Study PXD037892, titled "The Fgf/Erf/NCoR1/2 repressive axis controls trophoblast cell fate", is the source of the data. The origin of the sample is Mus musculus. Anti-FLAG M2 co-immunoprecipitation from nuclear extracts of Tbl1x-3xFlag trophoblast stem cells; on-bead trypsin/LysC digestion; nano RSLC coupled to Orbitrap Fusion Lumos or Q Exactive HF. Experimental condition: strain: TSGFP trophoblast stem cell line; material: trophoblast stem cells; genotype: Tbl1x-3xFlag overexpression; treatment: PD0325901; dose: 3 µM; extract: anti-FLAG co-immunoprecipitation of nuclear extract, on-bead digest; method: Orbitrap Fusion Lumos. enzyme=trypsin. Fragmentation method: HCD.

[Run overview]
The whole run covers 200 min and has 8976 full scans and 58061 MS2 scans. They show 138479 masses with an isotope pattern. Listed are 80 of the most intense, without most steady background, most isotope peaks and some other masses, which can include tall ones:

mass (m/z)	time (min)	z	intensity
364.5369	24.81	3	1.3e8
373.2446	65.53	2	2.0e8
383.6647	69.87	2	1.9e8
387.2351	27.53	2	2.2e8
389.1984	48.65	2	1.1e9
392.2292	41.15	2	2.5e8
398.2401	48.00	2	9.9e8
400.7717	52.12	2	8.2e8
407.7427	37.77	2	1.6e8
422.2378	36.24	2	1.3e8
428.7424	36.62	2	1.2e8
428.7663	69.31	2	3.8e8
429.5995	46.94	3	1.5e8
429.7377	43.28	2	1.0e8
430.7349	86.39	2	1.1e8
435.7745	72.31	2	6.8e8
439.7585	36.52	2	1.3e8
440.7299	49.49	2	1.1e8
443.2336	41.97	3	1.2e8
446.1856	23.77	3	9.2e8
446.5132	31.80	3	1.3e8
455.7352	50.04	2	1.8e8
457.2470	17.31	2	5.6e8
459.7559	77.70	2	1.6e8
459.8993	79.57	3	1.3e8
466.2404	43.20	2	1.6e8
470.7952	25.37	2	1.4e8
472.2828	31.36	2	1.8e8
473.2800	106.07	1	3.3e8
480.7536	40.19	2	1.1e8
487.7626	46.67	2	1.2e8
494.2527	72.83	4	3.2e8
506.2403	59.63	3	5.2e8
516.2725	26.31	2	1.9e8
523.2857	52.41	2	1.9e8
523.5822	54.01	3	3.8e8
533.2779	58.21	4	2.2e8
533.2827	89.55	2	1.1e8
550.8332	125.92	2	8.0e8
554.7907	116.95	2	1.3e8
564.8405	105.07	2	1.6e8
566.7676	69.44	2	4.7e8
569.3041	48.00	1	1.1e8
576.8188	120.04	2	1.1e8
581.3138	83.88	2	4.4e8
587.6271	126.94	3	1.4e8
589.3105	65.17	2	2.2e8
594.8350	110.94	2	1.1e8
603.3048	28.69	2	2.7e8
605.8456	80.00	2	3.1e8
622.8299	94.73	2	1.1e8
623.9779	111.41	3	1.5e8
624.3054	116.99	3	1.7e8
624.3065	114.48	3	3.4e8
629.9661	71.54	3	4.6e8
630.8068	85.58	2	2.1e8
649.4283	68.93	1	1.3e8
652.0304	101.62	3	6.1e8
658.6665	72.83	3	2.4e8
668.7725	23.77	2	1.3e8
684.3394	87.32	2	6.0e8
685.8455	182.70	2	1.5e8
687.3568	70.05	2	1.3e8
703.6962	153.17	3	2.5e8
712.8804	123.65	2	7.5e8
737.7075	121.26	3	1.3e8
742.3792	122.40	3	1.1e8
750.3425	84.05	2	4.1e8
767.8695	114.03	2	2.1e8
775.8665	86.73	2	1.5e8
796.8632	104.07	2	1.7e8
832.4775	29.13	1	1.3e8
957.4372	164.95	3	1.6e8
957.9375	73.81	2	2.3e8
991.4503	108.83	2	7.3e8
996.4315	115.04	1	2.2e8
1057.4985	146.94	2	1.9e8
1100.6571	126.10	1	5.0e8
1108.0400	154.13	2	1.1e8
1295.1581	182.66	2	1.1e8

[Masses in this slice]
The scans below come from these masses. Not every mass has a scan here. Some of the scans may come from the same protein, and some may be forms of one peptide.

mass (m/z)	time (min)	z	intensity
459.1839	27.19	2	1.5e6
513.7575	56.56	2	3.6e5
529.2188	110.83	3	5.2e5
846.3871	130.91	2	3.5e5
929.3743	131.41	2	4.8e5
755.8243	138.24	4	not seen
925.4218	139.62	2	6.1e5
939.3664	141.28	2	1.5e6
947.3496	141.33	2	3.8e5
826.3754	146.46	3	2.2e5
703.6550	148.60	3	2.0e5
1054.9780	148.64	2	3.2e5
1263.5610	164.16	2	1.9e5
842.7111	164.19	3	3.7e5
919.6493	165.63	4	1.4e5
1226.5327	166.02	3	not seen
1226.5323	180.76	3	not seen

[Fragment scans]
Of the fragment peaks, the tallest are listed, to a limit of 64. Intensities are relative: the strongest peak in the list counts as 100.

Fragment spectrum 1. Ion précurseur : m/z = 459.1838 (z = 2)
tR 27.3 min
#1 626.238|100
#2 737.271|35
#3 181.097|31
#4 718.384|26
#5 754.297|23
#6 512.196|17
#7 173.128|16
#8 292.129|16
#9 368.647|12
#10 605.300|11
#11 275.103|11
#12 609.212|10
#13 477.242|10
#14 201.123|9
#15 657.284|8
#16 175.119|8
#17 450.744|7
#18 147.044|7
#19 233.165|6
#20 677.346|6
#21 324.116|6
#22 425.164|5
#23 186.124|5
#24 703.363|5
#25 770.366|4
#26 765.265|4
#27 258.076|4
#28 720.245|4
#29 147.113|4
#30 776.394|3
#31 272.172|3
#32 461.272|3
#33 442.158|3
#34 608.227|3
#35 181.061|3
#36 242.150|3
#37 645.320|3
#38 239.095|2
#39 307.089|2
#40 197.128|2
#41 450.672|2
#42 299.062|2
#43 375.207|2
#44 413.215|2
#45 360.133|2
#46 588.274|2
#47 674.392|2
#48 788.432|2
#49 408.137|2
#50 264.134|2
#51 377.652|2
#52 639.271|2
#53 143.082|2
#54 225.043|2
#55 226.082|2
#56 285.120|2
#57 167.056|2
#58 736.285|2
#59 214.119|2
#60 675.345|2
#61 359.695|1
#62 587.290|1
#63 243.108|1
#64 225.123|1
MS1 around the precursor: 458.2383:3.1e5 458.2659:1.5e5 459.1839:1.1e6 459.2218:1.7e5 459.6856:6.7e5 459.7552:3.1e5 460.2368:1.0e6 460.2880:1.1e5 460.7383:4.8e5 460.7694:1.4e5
Proposed peptide: YQNSTC[Methylthio]R, 0.99
Identified fragments:
175.12 y1
243.11 int QN
264.13 a2
275.10 b2-NH3
292.13 b2
307.09 y2-NH3
324.12 y2
368.65 y6-H2O^2+
377.65 y6^2+
408.14 y3-NH3
425.16 y3
450.67 precursor-NH3^2+
512.20 y4
608.23 y5-H2O
609.21 y5-NH3
626.24 y5
736.29 y6-H2O
737.27 y6-NH3
754.30 y6

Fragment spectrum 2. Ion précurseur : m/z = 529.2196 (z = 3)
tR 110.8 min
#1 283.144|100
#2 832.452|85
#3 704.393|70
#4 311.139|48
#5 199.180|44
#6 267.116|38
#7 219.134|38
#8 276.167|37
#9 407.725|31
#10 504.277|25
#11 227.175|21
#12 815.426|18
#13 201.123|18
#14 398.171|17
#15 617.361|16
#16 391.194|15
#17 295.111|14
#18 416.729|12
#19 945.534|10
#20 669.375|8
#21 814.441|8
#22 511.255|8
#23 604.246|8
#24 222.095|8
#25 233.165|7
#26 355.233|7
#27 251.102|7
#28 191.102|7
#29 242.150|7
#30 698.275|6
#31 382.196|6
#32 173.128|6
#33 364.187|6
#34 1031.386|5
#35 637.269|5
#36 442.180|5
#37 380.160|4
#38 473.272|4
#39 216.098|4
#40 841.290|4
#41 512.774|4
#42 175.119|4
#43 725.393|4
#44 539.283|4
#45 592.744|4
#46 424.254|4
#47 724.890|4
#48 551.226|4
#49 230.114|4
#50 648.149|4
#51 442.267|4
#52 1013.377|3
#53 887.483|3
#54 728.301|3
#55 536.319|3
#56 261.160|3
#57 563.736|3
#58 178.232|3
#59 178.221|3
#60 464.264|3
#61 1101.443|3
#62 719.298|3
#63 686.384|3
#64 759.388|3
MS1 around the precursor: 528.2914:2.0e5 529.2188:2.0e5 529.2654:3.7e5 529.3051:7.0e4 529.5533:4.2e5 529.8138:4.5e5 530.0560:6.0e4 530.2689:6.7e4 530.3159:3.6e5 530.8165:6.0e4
Proposed peptide: MYFLTAHHC[Methylthio]GMGTA, 0.65; none of these, 0.35
Identified fragments:
191.10 y2
230.11 y3-H2O
267.12 a2
295.11 b2
442.18 b3
563.74 y11-H2O^2+
604.25 b10^2+
637.27 y12-H2O^2+
698.28 b12^2+
841.29 y8-H2O
1013.38 y10-H2O
1031.39 y10

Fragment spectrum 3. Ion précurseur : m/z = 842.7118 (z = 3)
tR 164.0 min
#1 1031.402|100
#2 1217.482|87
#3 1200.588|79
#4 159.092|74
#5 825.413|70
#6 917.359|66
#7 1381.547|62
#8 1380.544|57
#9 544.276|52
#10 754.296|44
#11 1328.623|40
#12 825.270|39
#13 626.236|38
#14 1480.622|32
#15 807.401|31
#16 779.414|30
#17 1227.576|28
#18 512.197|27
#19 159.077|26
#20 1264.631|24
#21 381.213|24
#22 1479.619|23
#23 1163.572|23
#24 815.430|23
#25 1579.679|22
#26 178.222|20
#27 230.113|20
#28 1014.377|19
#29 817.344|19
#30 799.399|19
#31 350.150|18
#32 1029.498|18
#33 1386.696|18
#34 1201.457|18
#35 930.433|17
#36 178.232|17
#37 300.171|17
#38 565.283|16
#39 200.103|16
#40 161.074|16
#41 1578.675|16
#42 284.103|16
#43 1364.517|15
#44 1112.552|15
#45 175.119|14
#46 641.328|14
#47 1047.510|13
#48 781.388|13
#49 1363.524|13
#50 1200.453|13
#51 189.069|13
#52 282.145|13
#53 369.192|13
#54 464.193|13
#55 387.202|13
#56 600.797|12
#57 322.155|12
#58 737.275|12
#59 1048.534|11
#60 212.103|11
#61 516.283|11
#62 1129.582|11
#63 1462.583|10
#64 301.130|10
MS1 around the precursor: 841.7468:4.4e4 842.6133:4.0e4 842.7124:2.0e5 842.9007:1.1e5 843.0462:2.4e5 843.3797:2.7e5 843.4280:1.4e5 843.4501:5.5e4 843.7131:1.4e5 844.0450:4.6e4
Relative to scan 1, this peptide measures about 1608.76 Da heavier. Recurring here: that scan's y1, y4, y5 and y6.
Proposed peptide: GMGTASTAASIVVYWNYQNSTC[Methylthio]R, 0.99
Identified fragments:
159.08 int GT
159.09 imm W
161.07 a2
175.12 y1
189.07 b2
212.10 int GTA-H2O
230.11 int GTA
301.13 int WN
322.16 int YW-CO
350.15 int YW
464.19 int YWN
512.20 y4
626.24 y5
737.28 y6-NH3
754.30 y6
817.34 b10-H2O
917.36 y7
930.43 b11-H2O
1014.38 y8-NH3
1029.50 b12-H2O
1031.40 y8
1047.51 b12
1200.45 y9-NH3
1201.46 y9-NH3 M+1
1217.48 y9
1363.52 y10-NH3
1364.52 y10-NH3 M+1
1380.54 y10
1381.55 y10 M+1
1462.58 y11-NH3
1479.62 y11
1480.62 y11 M+1
1578.68 y12
1579.68 y12 M+1

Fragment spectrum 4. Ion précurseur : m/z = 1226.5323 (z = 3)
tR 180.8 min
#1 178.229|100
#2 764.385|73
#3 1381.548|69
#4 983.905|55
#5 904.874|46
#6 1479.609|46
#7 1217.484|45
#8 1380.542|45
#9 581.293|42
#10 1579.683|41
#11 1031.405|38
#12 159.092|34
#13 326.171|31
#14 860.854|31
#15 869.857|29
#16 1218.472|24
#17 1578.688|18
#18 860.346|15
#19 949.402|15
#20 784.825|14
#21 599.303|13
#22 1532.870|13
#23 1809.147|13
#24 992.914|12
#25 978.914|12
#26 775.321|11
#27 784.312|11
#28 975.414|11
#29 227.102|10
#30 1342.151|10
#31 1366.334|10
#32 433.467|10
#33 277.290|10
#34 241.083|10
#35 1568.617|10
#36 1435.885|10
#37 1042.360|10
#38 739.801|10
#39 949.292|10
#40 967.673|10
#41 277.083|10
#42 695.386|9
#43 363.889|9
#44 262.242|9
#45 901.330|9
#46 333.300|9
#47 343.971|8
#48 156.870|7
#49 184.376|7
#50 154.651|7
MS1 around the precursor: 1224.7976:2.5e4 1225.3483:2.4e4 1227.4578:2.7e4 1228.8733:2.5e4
Proposed peptide: MYFLTAHHC[Methylthio]GMGTASTAASIVVYWNYQNSTC[Methylthio]R isolated at M+2, 0.90
Identified fragments:
159.09 imm W
739.80 b13-H2O^2+
775.32 b14-H2O^2+
784.31 b14^2+
904.87 b17-H2O^2+
949.40 b18^2+
983.91 b19-H2O^2+
992.91 b19^2+
1031.41 y8
1217.48 y9
1380.54 y10
1381.55 y10 M+1
1479.61 y11
1578.69 y12
1579.68 y12 M+1

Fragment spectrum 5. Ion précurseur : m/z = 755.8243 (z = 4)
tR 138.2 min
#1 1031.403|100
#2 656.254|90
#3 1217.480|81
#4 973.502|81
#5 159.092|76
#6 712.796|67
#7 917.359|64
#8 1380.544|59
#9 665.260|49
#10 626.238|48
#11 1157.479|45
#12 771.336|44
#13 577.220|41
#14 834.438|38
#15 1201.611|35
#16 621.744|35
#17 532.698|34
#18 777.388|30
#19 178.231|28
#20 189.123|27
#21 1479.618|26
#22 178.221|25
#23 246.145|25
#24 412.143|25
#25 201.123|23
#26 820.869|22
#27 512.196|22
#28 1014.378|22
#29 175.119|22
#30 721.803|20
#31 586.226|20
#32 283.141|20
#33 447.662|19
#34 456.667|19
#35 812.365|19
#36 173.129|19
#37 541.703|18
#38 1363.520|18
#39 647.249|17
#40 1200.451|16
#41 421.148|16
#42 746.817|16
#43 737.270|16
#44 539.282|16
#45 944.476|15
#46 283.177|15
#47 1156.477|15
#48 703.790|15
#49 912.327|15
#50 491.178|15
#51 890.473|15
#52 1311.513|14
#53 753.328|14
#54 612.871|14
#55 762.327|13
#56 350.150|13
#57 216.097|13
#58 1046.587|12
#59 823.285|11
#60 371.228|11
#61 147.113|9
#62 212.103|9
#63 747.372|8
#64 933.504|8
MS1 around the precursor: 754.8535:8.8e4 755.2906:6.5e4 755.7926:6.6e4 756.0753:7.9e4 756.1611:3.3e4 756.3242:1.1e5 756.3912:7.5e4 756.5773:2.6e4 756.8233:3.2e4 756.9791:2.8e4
Compared with scan 3, this peptide measures about 494.15 Da heavier. Recurring here: scan 3's y1, y4, y5, y7, y8, y9, y10 and y11.
Proposed peptide: AHHC[Methylthio]GMGTASTAASIVVYWNYQNSTC[Methylthio]R, 0.99
Identified fragments:
159.09 imm W
173.13 int SI-CO
175.12 y1
201.12 int SI
350.15 int YW
371.23 int ASIV
412.14 b8-H2O^2+
421.15 b8^2+
447.66 b9-H2O^2+
456.67 b9^2+
491.18 b10-H2O^2+
512.20 y4
541.70 b11-H2O^2+
577.22 b12-H2O^2+
586.23 b12^2+
621.74 b13^2+
626.24 y5
656.25 b14-H2O^2+
665.26 b14^2+
712.80 b15-H2O^2+
721.80 b15^2+
737.27 y6-NH3
762.33 b16-H2O^2+
771.34 b16^2+
820.87 b17^2+
823.29 b8-H2O
912.33 b9
917.36 y7
1014.38 y8-NH3
1031.40 y8
1200.45 y9-NH3
1217.48 y9
1311.51 b14-H2O
1363.52 y10-NH3
1380.54 y10
1479.62 y11

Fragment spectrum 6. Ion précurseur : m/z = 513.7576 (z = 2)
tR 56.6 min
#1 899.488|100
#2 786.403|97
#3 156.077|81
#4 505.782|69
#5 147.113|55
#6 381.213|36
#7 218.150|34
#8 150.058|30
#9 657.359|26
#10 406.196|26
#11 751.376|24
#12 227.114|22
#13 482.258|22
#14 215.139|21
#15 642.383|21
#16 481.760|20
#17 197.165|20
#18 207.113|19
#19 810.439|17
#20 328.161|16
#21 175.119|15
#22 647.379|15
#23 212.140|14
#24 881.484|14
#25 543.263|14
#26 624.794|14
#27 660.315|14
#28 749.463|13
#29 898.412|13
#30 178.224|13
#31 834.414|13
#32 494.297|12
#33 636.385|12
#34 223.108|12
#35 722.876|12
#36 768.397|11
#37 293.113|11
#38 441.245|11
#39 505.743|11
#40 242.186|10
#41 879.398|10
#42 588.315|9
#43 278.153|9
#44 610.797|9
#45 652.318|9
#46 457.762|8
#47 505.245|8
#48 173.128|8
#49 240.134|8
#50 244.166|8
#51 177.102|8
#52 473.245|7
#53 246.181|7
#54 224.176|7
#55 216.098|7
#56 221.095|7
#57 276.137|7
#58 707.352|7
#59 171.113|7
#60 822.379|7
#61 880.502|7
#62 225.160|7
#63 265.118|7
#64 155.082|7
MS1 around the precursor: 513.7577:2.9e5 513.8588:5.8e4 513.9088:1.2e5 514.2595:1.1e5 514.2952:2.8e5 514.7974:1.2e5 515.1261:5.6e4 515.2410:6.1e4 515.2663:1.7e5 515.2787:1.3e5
Proposed peptide: KM[Oxidation]YFLTAH, 0.99
Identified fragments:
156.08 y1
212.14 b2-CH4SO
227.11 y2
276.14 b2
328.16 y3
441.25 y4
481.76 precursor-CH4SO^2+
482.26 precursor-CH4SO^2+ M+1
505.25 precursor-NH3^2+
588.32 y5
751.38 y6
834.41 y7-CH4SO
898.41 y7

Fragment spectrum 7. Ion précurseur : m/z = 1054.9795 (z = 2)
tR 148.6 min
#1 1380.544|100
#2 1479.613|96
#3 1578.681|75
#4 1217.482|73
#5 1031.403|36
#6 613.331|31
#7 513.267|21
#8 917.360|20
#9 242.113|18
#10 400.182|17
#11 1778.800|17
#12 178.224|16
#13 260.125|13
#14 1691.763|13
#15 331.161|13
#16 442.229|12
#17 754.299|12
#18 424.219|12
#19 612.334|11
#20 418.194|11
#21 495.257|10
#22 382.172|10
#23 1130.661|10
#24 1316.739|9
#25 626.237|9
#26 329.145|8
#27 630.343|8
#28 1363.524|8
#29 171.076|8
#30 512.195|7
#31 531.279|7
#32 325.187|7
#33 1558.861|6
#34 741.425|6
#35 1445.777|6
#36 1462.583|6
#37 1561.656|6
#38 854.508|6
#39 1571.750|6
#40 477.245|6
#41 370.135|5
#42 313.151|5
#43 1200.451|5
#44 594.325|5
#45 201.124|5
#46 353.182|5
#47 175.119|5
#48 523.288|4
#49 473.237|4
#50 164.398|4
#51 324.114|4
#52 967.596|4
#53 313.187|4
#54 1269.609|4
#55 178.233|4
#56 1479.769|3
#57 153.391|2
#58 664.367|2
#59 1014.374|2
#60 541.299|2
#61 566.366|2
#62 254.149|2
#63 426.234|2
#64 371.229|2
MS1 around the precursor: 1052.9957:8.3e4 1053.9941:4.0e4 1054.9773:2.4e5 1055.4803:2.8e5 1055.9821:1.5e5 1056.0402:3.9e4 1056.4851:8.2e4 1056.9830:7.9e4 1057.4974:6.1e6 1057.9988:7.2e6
Against scan 3, the neutral mass is about 417.17 Da lighter. Recurring here: that scan's y5, y6, y7, y8, y9, y10, y11 and y12. Moved by the same mass: scan 3's b12 to 630.34 (b7 here).
Proposed peptide: STAASIVVYWNYQNSTC[Methylthio]R, 0.99
Identified fragments:
171.08 b2-H2O
175.12 y1
201.12 int SI
242.11 b3-H2O
260.13 b3
313.15 b4-H2O
324.11 y2
331.16 b4
371.23 int ASIV
400.18 b5-H2O
418.19 b5
512.20 y4
513.27 b6-H2O
531.28 b6
612.33 b7-H2O
626.24 y5
630.34 b7
754.30 y6
917.36 y7
1014.37 y8-NH3
1031.40 y8
1200.45 y9-NH3
1217.48 y9
1363.52 y10-NH3
1380.54 y10
1462.58 y11-NH3
1479.61 y11
1561.66 y12-NH3
1578.68 y12
1691.76 y13
1778.80 y14

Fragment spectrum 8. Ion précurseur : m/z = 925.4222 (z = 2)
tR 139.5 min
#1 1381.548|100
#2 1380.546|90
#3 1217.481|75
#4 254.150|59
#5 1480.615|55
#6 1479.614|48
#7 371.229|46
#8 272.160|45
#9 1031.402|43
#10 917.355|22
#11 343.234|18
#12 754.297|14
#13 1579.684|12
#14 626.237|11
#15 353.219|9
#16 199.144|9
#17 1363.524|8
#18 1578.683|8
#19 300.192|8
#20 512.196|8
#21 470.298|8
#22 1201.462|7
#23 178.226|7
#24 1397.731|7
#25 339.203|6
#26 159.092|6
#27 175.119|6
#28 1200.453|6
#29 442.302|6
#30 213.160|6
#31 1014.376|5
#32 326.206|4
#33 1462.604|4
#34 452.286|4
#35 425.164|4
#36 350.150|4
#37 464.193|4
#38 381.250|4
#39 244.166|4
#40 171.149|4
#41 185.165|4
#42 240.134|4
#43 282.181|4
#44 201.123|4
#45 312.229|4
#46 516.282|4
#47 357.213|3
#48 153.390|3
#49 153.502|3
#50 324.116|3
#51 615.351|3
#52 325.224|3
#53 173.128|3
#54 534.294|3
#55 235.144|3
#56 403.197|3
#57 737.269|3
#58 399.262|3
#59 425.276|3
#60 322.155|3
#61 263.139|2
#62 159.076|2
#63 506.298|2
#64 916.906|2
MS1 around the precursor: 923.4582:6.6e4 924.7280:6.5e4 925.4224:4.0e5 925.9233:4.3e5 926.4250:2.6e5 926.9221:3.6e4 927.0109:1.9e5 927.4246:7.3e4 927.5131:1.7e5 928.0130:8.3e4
Relative to scan 7, this peptide measures about 259.11 Da lighter. The peaks in common include scan 7's y5, y6, y7, y8, y9, y10, y11 and y12. Moved by the same mass: scan 7's b5 to 159.08 (b2 here), b6 to 272.16 (b3 here), b7 to 371.23 (b4 here).
Proposed peptide: ASIVVYWNYQNSTC[Methylthio]R, 0.99
Identified fragments:
159.08 b2
159.09 imm W
171.15 int VV-CO
173.13 int SI-CO
175.12 y1
185.17 int IV-CO
199.14 int VV
201.12 int SI
213.16 int IV
235.14 int VY-CO
244.17 a3
254.15 b3-H2O
263.14 int VY
272.16 b3
282.18 int SIV-H2O
300.19 int SIV
312.23 int IVV
322.16 int YW-CO
324.12 y2
343.23 a4
350.15 int YW
353.22 b4-H2O
371.23 b4
399.26 int SIVV
425.16 y3
442.30 a5
452.29 b5-H2O
464.19 int YWN
470.30 b5
512.20 y4
615.35 b6-H2O
626.24 y5
737.27 y6-NH3
754.30 y6
916.91 precursor-NH3^2+
917.36 y7
1014.38 y8-NH3
1031.40 y8
1200.45 y9-NH3
1201.46 y9-NH3 M+1
1217.48 y9
1363.52 y10-NH3
1380.55 y10
1381.55 y10 M+1
1479.61 y11
1480.62 y11 M+1
1578.68 y12
1579.68 y12 M+1

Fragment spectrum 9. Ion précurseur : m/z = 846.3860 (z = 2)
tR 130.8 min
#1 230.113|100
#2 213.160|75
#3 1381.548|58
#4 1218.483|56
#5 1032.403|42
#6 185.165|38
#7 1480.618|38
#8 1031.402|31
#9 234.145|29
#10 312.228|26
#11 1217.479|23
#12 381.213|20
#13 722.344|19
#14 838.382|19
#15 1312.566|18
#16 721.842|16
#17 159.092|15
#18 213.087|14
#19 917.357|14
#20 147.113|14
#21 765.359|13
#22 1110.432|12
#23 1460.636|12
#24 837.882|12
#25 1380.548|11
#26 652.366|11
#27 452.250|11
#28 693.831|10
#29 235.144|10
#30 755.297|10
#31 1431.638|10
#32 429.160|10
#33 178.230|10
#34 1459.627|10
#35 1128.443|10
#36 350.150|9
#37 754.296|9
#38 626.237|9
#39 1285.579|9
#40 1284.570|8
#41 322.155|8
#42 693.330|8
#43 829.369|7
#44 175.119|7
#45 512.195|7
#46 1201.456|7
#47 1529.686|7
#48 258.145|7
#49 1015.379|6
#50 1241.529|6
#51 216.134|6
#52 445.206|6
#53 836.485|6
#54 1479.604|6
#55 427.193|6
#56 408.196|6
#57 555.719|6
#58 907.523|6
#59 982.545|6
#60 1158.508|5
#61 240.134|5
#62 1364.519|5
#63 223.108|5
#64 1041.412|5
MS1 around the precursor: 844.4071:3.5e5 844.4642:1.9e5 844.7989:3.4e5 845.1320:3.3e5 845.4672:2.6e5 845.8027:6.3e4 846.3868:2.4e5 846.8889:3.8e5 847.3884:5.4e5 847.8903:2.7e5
Compared with scan 8, this peptide measures about 158.07 Da lighter. Shared peaks include that scan's y4, y5, y6, y7, y8, y9, y10 and y11. Shifted by that mass: that scan's b4 to 213.16 (b2 here), b5 to 312.23 (b3 here).
Proposed peptide: IVVYWNYQNSTC[Methylthio]R, 0.99
Identified fragments:
159.09 imm W
175.12 y1
185.17 a2
213.16 b2
312.23 b3
512.20 y4
626.24 y5
754.30 y6
917.36 y7
1031.40 y8
1217.48 y9
1380.55 y10
1479.60 y11

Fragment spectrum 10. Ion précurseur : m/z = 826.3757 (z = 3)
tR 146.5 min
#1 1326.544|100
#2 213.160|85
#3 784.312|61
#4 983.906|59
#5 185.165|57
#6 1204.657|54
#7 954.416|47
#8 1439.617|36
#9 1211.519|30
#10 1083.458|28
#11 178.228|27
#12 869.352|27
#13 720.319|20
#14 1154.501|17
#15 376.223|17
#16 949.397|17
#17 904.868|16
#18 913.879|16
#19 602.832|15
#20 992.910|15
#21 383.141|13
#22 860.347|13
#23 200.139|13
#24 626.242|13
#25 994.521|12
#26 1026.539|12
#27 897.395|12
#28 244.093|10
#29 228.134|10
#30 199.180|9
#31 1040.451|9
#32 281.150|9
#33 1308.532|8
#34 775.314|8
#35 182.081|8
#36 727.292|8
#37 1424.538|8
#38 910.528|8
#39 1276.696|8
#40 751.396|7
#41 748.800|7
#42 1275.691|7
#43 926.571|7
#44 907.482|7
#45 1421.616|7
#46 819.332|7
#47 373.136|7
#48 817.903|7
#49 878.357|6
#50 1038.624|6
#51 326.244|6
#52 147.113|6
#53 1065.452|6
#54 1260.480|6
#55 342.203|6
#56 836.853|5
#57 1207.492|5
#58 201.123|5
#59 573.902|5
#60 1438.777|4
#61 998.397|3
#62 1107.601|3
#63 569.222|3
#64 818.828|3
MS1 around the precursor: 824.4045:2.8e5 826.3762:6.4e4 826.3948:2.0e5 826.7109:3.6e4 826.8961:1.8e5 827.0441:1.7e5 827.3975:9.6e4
Proposed peptide: MYFLTAHHC[Methylthio]GMGTASTAASIVVY, 0.90
Identified fragments:
182.08 y1
281.15 y2
748.80 b13^2+
775.31 b14-H2O^2+
784.31 b14^2+
818.83 b15-H2O^2+
869.35 b16-H2O^2+
878.36 b16^2+
904.87 b17-H2O^2+
913.88 b17^2+
949.40 b18^2+
983.91 b19-H2O^2+
992.91 b19^2+
1040.45 b20-H2O^2+
1207.49 b10

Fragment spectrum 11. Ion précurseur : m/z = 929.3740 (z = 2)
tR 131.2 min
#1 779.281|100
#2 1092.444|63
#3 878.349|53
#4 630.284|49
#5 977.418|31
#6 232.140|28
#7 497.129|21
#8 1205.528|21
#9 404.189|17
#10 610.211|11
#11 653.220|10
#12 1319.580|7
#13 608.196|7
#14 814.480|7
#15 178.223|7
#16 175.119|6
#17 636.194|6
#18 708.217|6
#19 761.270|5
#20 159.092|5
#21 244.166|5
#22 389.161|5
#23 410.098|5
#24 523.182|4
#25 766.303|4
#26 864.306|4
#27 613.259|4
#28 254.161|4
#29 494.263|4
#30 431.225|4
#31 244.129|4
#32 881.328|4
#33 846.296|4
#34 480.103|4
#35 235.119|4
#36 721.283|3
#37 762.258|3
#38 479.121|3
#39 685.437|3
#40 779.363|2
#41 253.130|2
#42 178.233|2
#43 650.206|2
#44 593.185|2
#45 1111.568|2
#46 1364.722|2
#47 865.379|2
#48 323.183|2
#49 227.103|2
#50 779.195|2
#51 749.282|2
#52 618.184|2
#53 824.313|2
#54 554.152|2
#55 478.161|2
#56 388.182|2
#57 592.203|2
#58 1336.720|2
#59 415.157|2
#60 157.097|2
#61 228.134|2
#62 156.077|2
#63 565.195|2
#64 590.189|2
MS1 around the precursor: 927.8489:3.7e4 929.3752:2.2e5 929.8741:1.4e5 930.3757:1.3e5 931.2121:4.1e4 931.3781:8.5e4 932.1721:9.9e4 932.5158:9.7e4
Proposed peptide: GVSGSC[Trioxidation]NIDVVC[Methylthio]PEGDGR, 0.90
Identified fragments:
157.10 b2
175.12 y1
227.10 int PE
228.13 int NI
232.14 y2
244.13 b3
388.18 b5
404.19 y4
410.10 int GSC[Trioxidation]N
613.26 y6-NH3
630.28 y6
636.19 b7-NH3
653.22 b7
749.28 b8-NH3
761.27 y7-H2O
762.26 y7-NH3
766.30 b8
779.28 y7
864.31 b9-NH3
878.35 y8
881.33 b9
977.42 y9
1092.44 y10
1205.53 y11
1319.58 y12

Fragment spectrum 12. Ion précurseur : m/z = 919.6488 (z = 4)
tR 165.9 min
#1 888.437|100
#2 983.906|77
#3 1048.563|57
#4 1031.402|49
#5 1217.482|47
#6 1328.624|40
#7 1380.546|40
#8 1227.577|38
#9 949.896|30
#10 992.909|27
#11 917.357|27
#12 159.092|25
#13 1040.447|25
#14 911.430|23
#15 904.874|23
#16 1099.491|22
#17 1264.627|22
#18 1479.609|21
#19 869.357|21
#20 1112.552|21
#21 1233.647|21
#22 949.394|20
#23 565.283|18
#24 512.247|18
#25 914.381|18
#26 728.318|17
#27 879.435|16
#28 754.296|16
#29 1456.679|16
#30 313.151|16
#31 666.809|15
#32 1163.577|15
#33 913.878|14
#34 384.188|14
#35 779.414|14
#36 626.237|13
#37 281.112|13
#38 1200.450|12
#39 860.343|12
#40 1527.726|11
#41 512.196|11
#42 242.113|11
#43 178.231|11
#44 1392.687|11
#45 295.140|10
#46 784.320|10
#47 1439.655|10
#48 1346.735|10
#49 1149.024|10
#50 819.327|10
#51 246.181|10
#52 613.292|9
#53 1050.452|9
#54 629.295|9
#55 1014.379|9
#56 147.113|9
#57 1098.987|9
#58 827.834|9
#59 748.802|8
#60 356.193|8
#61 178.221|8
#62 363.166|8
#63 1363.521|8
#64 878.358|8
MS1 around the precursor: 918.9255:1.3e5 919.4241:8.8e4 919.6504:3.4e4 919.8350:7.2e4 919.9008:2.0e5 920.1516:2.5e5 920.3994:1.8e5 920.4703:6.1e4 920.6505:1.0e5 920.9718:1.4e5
Compared with scan 5, the neutral mass is about 655.30 Da heavier. Shared peaks include scan 5's y4, y5, y7, y8, y9, y10 and y11. Shifted by that mass, divided by the ion's charge: scan 5's b8^2+ to 748.80 (b13^2+ here), b9^2+ to 784.32 (b14^2+ here), b12^2+ to 913.88 (b17^2+ here), b13^2+ to 949.39 (b18^2+ here), b14^2+ to 992.91 (b19^2+ here).
Proposed peptide: MYFLTAHHC[Methylthio]GMGTASTAASIVVYWNYQNSTC[Methylthio]R, 0.90
Identified fragments:
159.09 imm W
512.20 y4
626.24 y5
748.80 b13^2+
754.30 y6
784.32 b14^2+
827.83 b15^2+
869.36 b16-H2O^2+
878.36 b16^2+
904.87 b17-H2O^2+
913.88 b17^2+
914.38 b17^2+ M+1
917.36 y7
949.39 b18^2+
949.90 b18^2+ M+1
983.91 b19-H2O^2+
992.91 b19^2+
1014.38 y8-NH3
1031.40 y8
1040.45 b20-H2O^2+
1098.99 b21^2+
1099.49 b21^2+ M+1
1200.45 y9-NH3
1217.48 y9
1363.52 y10-NH3
1380.55 y10
1479.61 y11

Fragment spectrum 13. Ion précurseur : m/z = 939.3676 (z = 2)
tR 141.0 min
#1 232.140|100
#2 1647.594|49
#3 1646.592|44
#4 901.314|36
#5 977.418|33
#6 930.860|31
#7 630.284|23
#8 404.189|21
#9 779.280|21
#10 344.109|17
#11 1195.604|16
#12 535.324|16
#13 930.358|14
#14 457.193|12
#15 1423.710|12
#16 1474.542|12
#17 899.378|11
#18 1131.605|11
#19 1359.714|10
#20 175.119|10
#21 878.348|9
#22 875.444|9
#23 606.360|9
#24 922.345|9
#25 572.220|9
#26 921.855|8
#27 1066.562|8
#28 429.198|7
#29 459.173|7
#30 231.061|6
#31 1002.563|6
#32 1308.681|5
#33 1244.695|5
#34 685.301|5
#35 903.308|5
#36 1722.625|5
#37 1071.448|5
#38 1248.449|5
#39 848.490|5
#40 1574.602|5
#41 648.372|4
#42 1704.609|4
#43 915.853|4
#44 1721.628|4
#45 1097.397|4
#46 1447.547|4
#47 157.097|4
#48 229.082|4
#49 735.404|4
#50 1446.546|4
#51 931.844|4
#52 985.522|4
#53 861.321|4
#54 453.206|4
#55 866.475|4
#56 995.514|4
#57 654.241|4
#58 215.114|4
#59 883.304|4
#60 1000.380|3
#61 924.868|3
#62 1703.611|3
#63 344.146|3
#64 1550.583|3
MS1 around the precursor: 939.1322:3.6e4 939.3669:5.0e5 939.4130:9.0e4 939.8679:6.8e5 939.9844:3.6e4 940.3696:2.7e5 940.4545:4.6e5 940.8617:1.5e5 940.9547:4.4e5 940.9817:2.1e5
Proposed peptide: GVSGSC[Methylthio]NIDVVC[Methylthio]PEGDGR plus a sodium ion in place of a proton (+21.982 Da), site not determined, 0.40; none of these, 0.60
Identified fragments:
157.10 b2
175.12 y1
215.11 y2-NH3
232.14 y2
404.19 y4
630.28 y6
779.28 y7
861.32 y16^2+
878.35 y8
883.30 b9-H2O
901.31 b9
930.36 precursor-H2O^2+
930.86 precursor-NH3^2+
977.42 y9
1000.38 b10
1097.40 y10-NH3
1248.45 b12
1446.55 a14
1447.55 a14 M+1
1474.54 b14
1646.59 b16
1647.59 b16 M+1
1703.61 b17
1704.61 y16-NH3
1721.63 y16
1722.63 y16 M+1

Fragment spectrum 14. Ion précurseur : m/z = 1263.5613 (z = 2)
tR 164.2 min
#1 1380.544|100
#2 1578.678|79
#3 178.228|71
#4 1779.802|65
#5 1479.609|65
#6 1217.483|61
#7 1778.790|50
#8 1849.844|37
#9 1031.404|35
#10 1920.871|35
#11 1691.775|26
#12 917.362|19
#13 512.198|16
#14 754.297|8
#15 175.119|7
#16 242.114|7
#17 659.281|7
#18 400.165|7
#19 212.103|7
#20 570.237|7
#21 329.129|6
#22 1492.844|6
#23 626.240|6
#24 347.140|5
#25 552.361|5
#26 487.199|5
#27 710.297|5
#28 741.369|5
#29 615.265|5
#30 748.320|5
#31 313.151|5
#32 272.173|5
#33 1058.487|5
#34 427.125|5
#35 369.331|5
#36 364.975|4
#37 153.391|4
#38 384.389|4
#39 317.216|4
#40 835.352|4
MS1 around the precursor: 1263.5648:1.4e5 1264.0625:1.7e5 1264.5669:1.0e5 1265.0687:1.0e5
Same neutral mass as scan 3, in a different charge state and at about the same time. The peaks in common include that scan's y5, y6, y7, y8, y9, y10, y11 and y12.
Proposed peptide: GMGTASTAASIVVYWNYQNSTC[Methylthio]R, 0.99
Identified fragments:
175.12 y1
329.13 b4-H2O
347.14 b4
400.17 b5-H2O
487.20 b6-H2O
512.20 y4
626.24 y5
659.28 b8-H2O
748.32 b9
754.30 y6
835.35 b10
917.36 y7
1031.40 y8
1217.48 y9
1380.54 y10
1479.61 y11
1578.68 y12
1691.78 y13
1778.79 y14
1779.80 y14 M+1
1849.84 y15
1920.87 y16

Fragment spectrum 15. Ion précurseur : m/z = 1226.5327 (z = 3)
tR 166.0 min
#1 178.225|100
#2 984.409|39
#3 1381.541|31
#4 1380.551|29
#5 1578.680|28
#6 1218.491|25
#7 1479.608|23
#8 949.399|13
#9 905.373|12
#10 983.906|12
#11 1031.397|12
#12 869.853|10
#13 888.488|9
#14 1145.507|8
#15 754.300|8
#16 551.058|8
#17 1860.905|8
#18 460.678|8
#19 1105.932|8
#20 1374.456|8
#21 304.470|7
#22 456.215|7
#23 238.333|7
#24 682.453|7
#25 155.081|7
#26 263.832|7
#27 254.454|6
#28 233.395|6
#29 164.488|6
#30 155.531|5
Proposed peptide: MYFLTAHHC[Methylthio]GMGTASTAASIVVYWNYQNSTC[Methylthio]R isolated at M+2, 0.60; none of these, 0.40
Identified fragments:
754.30 y6
949.40 b18^2+
983.91 b19-H2O^2+
984.41 b19-H2O^2+ M+1
1031.40 y8
1380.55 y10
1479.61 y11
1578.68 y12

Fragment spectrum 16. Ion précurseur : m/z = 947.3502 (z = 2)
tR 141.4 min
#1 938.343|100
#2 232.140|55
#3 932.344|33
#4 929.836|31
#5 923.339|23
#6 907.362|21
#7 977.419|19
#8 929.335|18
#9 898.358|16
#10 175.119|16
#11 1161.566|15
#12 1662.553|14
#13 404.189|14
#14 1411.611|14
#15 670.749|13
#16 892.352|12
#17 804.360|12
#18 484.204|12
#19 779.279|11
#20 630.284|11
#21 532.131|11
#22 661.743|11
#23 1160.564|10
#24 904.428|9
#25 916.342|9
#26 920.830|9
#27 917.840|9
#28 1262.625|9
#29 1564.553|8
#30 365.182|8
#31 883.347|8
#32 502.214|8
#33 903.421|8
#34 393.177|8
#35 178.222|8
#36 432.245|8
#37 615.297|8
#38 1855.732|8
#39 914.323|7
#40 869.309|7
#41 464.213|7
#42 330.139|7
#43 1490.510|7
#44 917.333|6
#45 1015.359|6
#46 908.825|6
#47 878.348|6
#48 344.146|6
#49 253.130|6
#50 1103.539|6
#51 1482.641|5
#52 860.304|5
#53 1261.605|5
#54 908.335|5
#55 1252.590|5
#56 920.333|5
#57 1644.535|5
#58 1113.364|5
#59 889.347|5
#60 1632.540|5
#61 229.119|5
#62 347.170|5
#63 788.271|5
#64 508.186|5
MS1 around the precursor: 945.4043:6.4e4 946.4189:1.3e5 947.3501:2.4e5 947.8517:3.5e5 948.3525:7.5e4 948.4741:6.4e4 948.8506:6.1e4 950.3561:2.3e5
Compared with scan 11, this peptide measures about 35.95 Da heavier. The peaks in common include that scan's y1, y2, y4, y6, y7, y8 and y9.
Proposed peptide: GVSGSC[Methylthio]NIDVVC[Methylthio]PEGDGR + a calcium ion in place of two protons (+37.947 Da) (site open), 0.90
Identified fragments:
175.12 y1
232.14 y2
330.14 y3-NH3
347.17 y3
404.19 y4
630.28 y6
670.75 y12-NH3^2+
779.28 y7
788.27 y14-H2O^2+
860.30 y16-H2O^2+
869.31 y16^2+
878.35 y8
938.34 precursor-H2O^2+
977.42 y9
1113.36 y10-NH3
1490.51 b14
1644.54 b16-H2O
1662.55 b16

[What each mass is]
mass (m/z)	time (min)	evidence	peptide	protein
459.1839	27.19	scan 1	YQNSTC[Methylthio]R	Protease 1 (P15636) of Achromobacter lyticus, a contaminant
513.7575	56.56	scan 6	KM[Oxidation]YFLTAH	Protease 1 (P15636) of Achromobacter lyticus, a contaminant
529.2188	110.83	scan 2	MYFLTAHHC[Methylthio]GMGTA (uncertain)	Protease 1 (P15636) of Achromobacter lyticus, a contaminant, if the peptide is right
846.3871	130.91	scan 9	IVVYWNYQNSTC[Methylthio]R	Protease 1 (P15636) of Achromobacter lyticus, a contaminant
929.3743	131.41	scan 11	GVSGSC[Trioxidation]NIDVVC[Methylthio]PEGDGR	Protease 1 (P15636) of Achromobacter lyticus, a contaminant
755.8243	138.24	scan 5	AHHC[Methylthio]GMGTASTAASIVVYWNYQNSTC[Methylthio]R	Protease 1 (P15636) of Achromobacter lyticus, a contaminant
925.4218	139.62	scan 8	ASIVVYWNYQNSTC[Methylthio]R	Protease 1 (P15636) of Achromobacter lyticus, a contaminant
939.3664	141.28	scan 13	GVSGSC[Methylthio]NIDVVC[Methylthio]PEGDGR with a sodium ion in place of a proton (+21.982 Da) (unlocalised) (only a guess)	Protease 1 (P15636) of Achromobacter lyticus, a contaminant, if the peptide is right
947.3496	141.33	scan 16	GVSGSC[Methylthio]NIDVVC[Methylthio]PEGDGR with a calcium ion in place of two protons (+37.947 Da) (unlocalised)	Protease 1 (P15636) of Achromobacter lyticus, a contaminant
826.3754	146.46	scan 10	MYFLTAHHC[Methylthio]GMGTASTAASIVVY	Protease 1 (P15636) of Achromobacter lyticus, a contaminant
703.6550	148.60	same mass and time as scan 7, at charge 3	STAASIVVYWNYQNSTC[Methylthio]R	Protease 1 (P15636) of Achromobacter lyticus, a contaminant
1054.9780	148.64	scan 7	STAASIVVYWNYQNSTC[Methylthio]R	Protease 1 (P15636) of Achromobacter lyticus, a contaminant
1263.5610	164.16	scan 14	GMGTASTAASIVVYWNYQNSTC[Methylthio]R	Protease 1 (P15636) of Achromobacter lyticus, a contaminant
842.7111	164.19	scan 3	GMGTASTAASIVVYWNYQNSTC[Methylthio]R	Protease 1 (P15636) of Achromobacter lyticus, a contaminant
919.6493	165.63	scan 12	MYFLTAHHC[Methylthio]GMGTASTAASIVVYWNYQNSTC[Methylthio]R	Protease 1 (P15636) of Achromobacter lyticus, a contaminant
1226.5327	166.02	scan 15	MYFLTAHHC[Methylthio]GMGTASTAASIVVYWNYQNSTC[Methylthio]R isolated at M+2 (uncertain)	Protease 1 (P15636) of Achromobacter lyticus, a contaminant, if the peptide is right
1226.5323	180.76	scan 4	MYFLTAHHC[Methylthio]GMGTASTAASIVVYWNYQNSTC[Methylthio]R isolated at M+2	Protease 1 (P15636) of Achromobacter lyticus, a contaminant

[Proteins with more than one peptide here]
- Scans 1, 3, 4, 5, 6, 7, 8, 9, 10, 11, 12, 14 and 16: 10 peptides of Protease 1 (P15636, Achromobacter lyticus), a common contaminant. These scans cover residues 206-223 and 254-286 of its 653 residues. Scans 2, 13 and 15 may belong here too.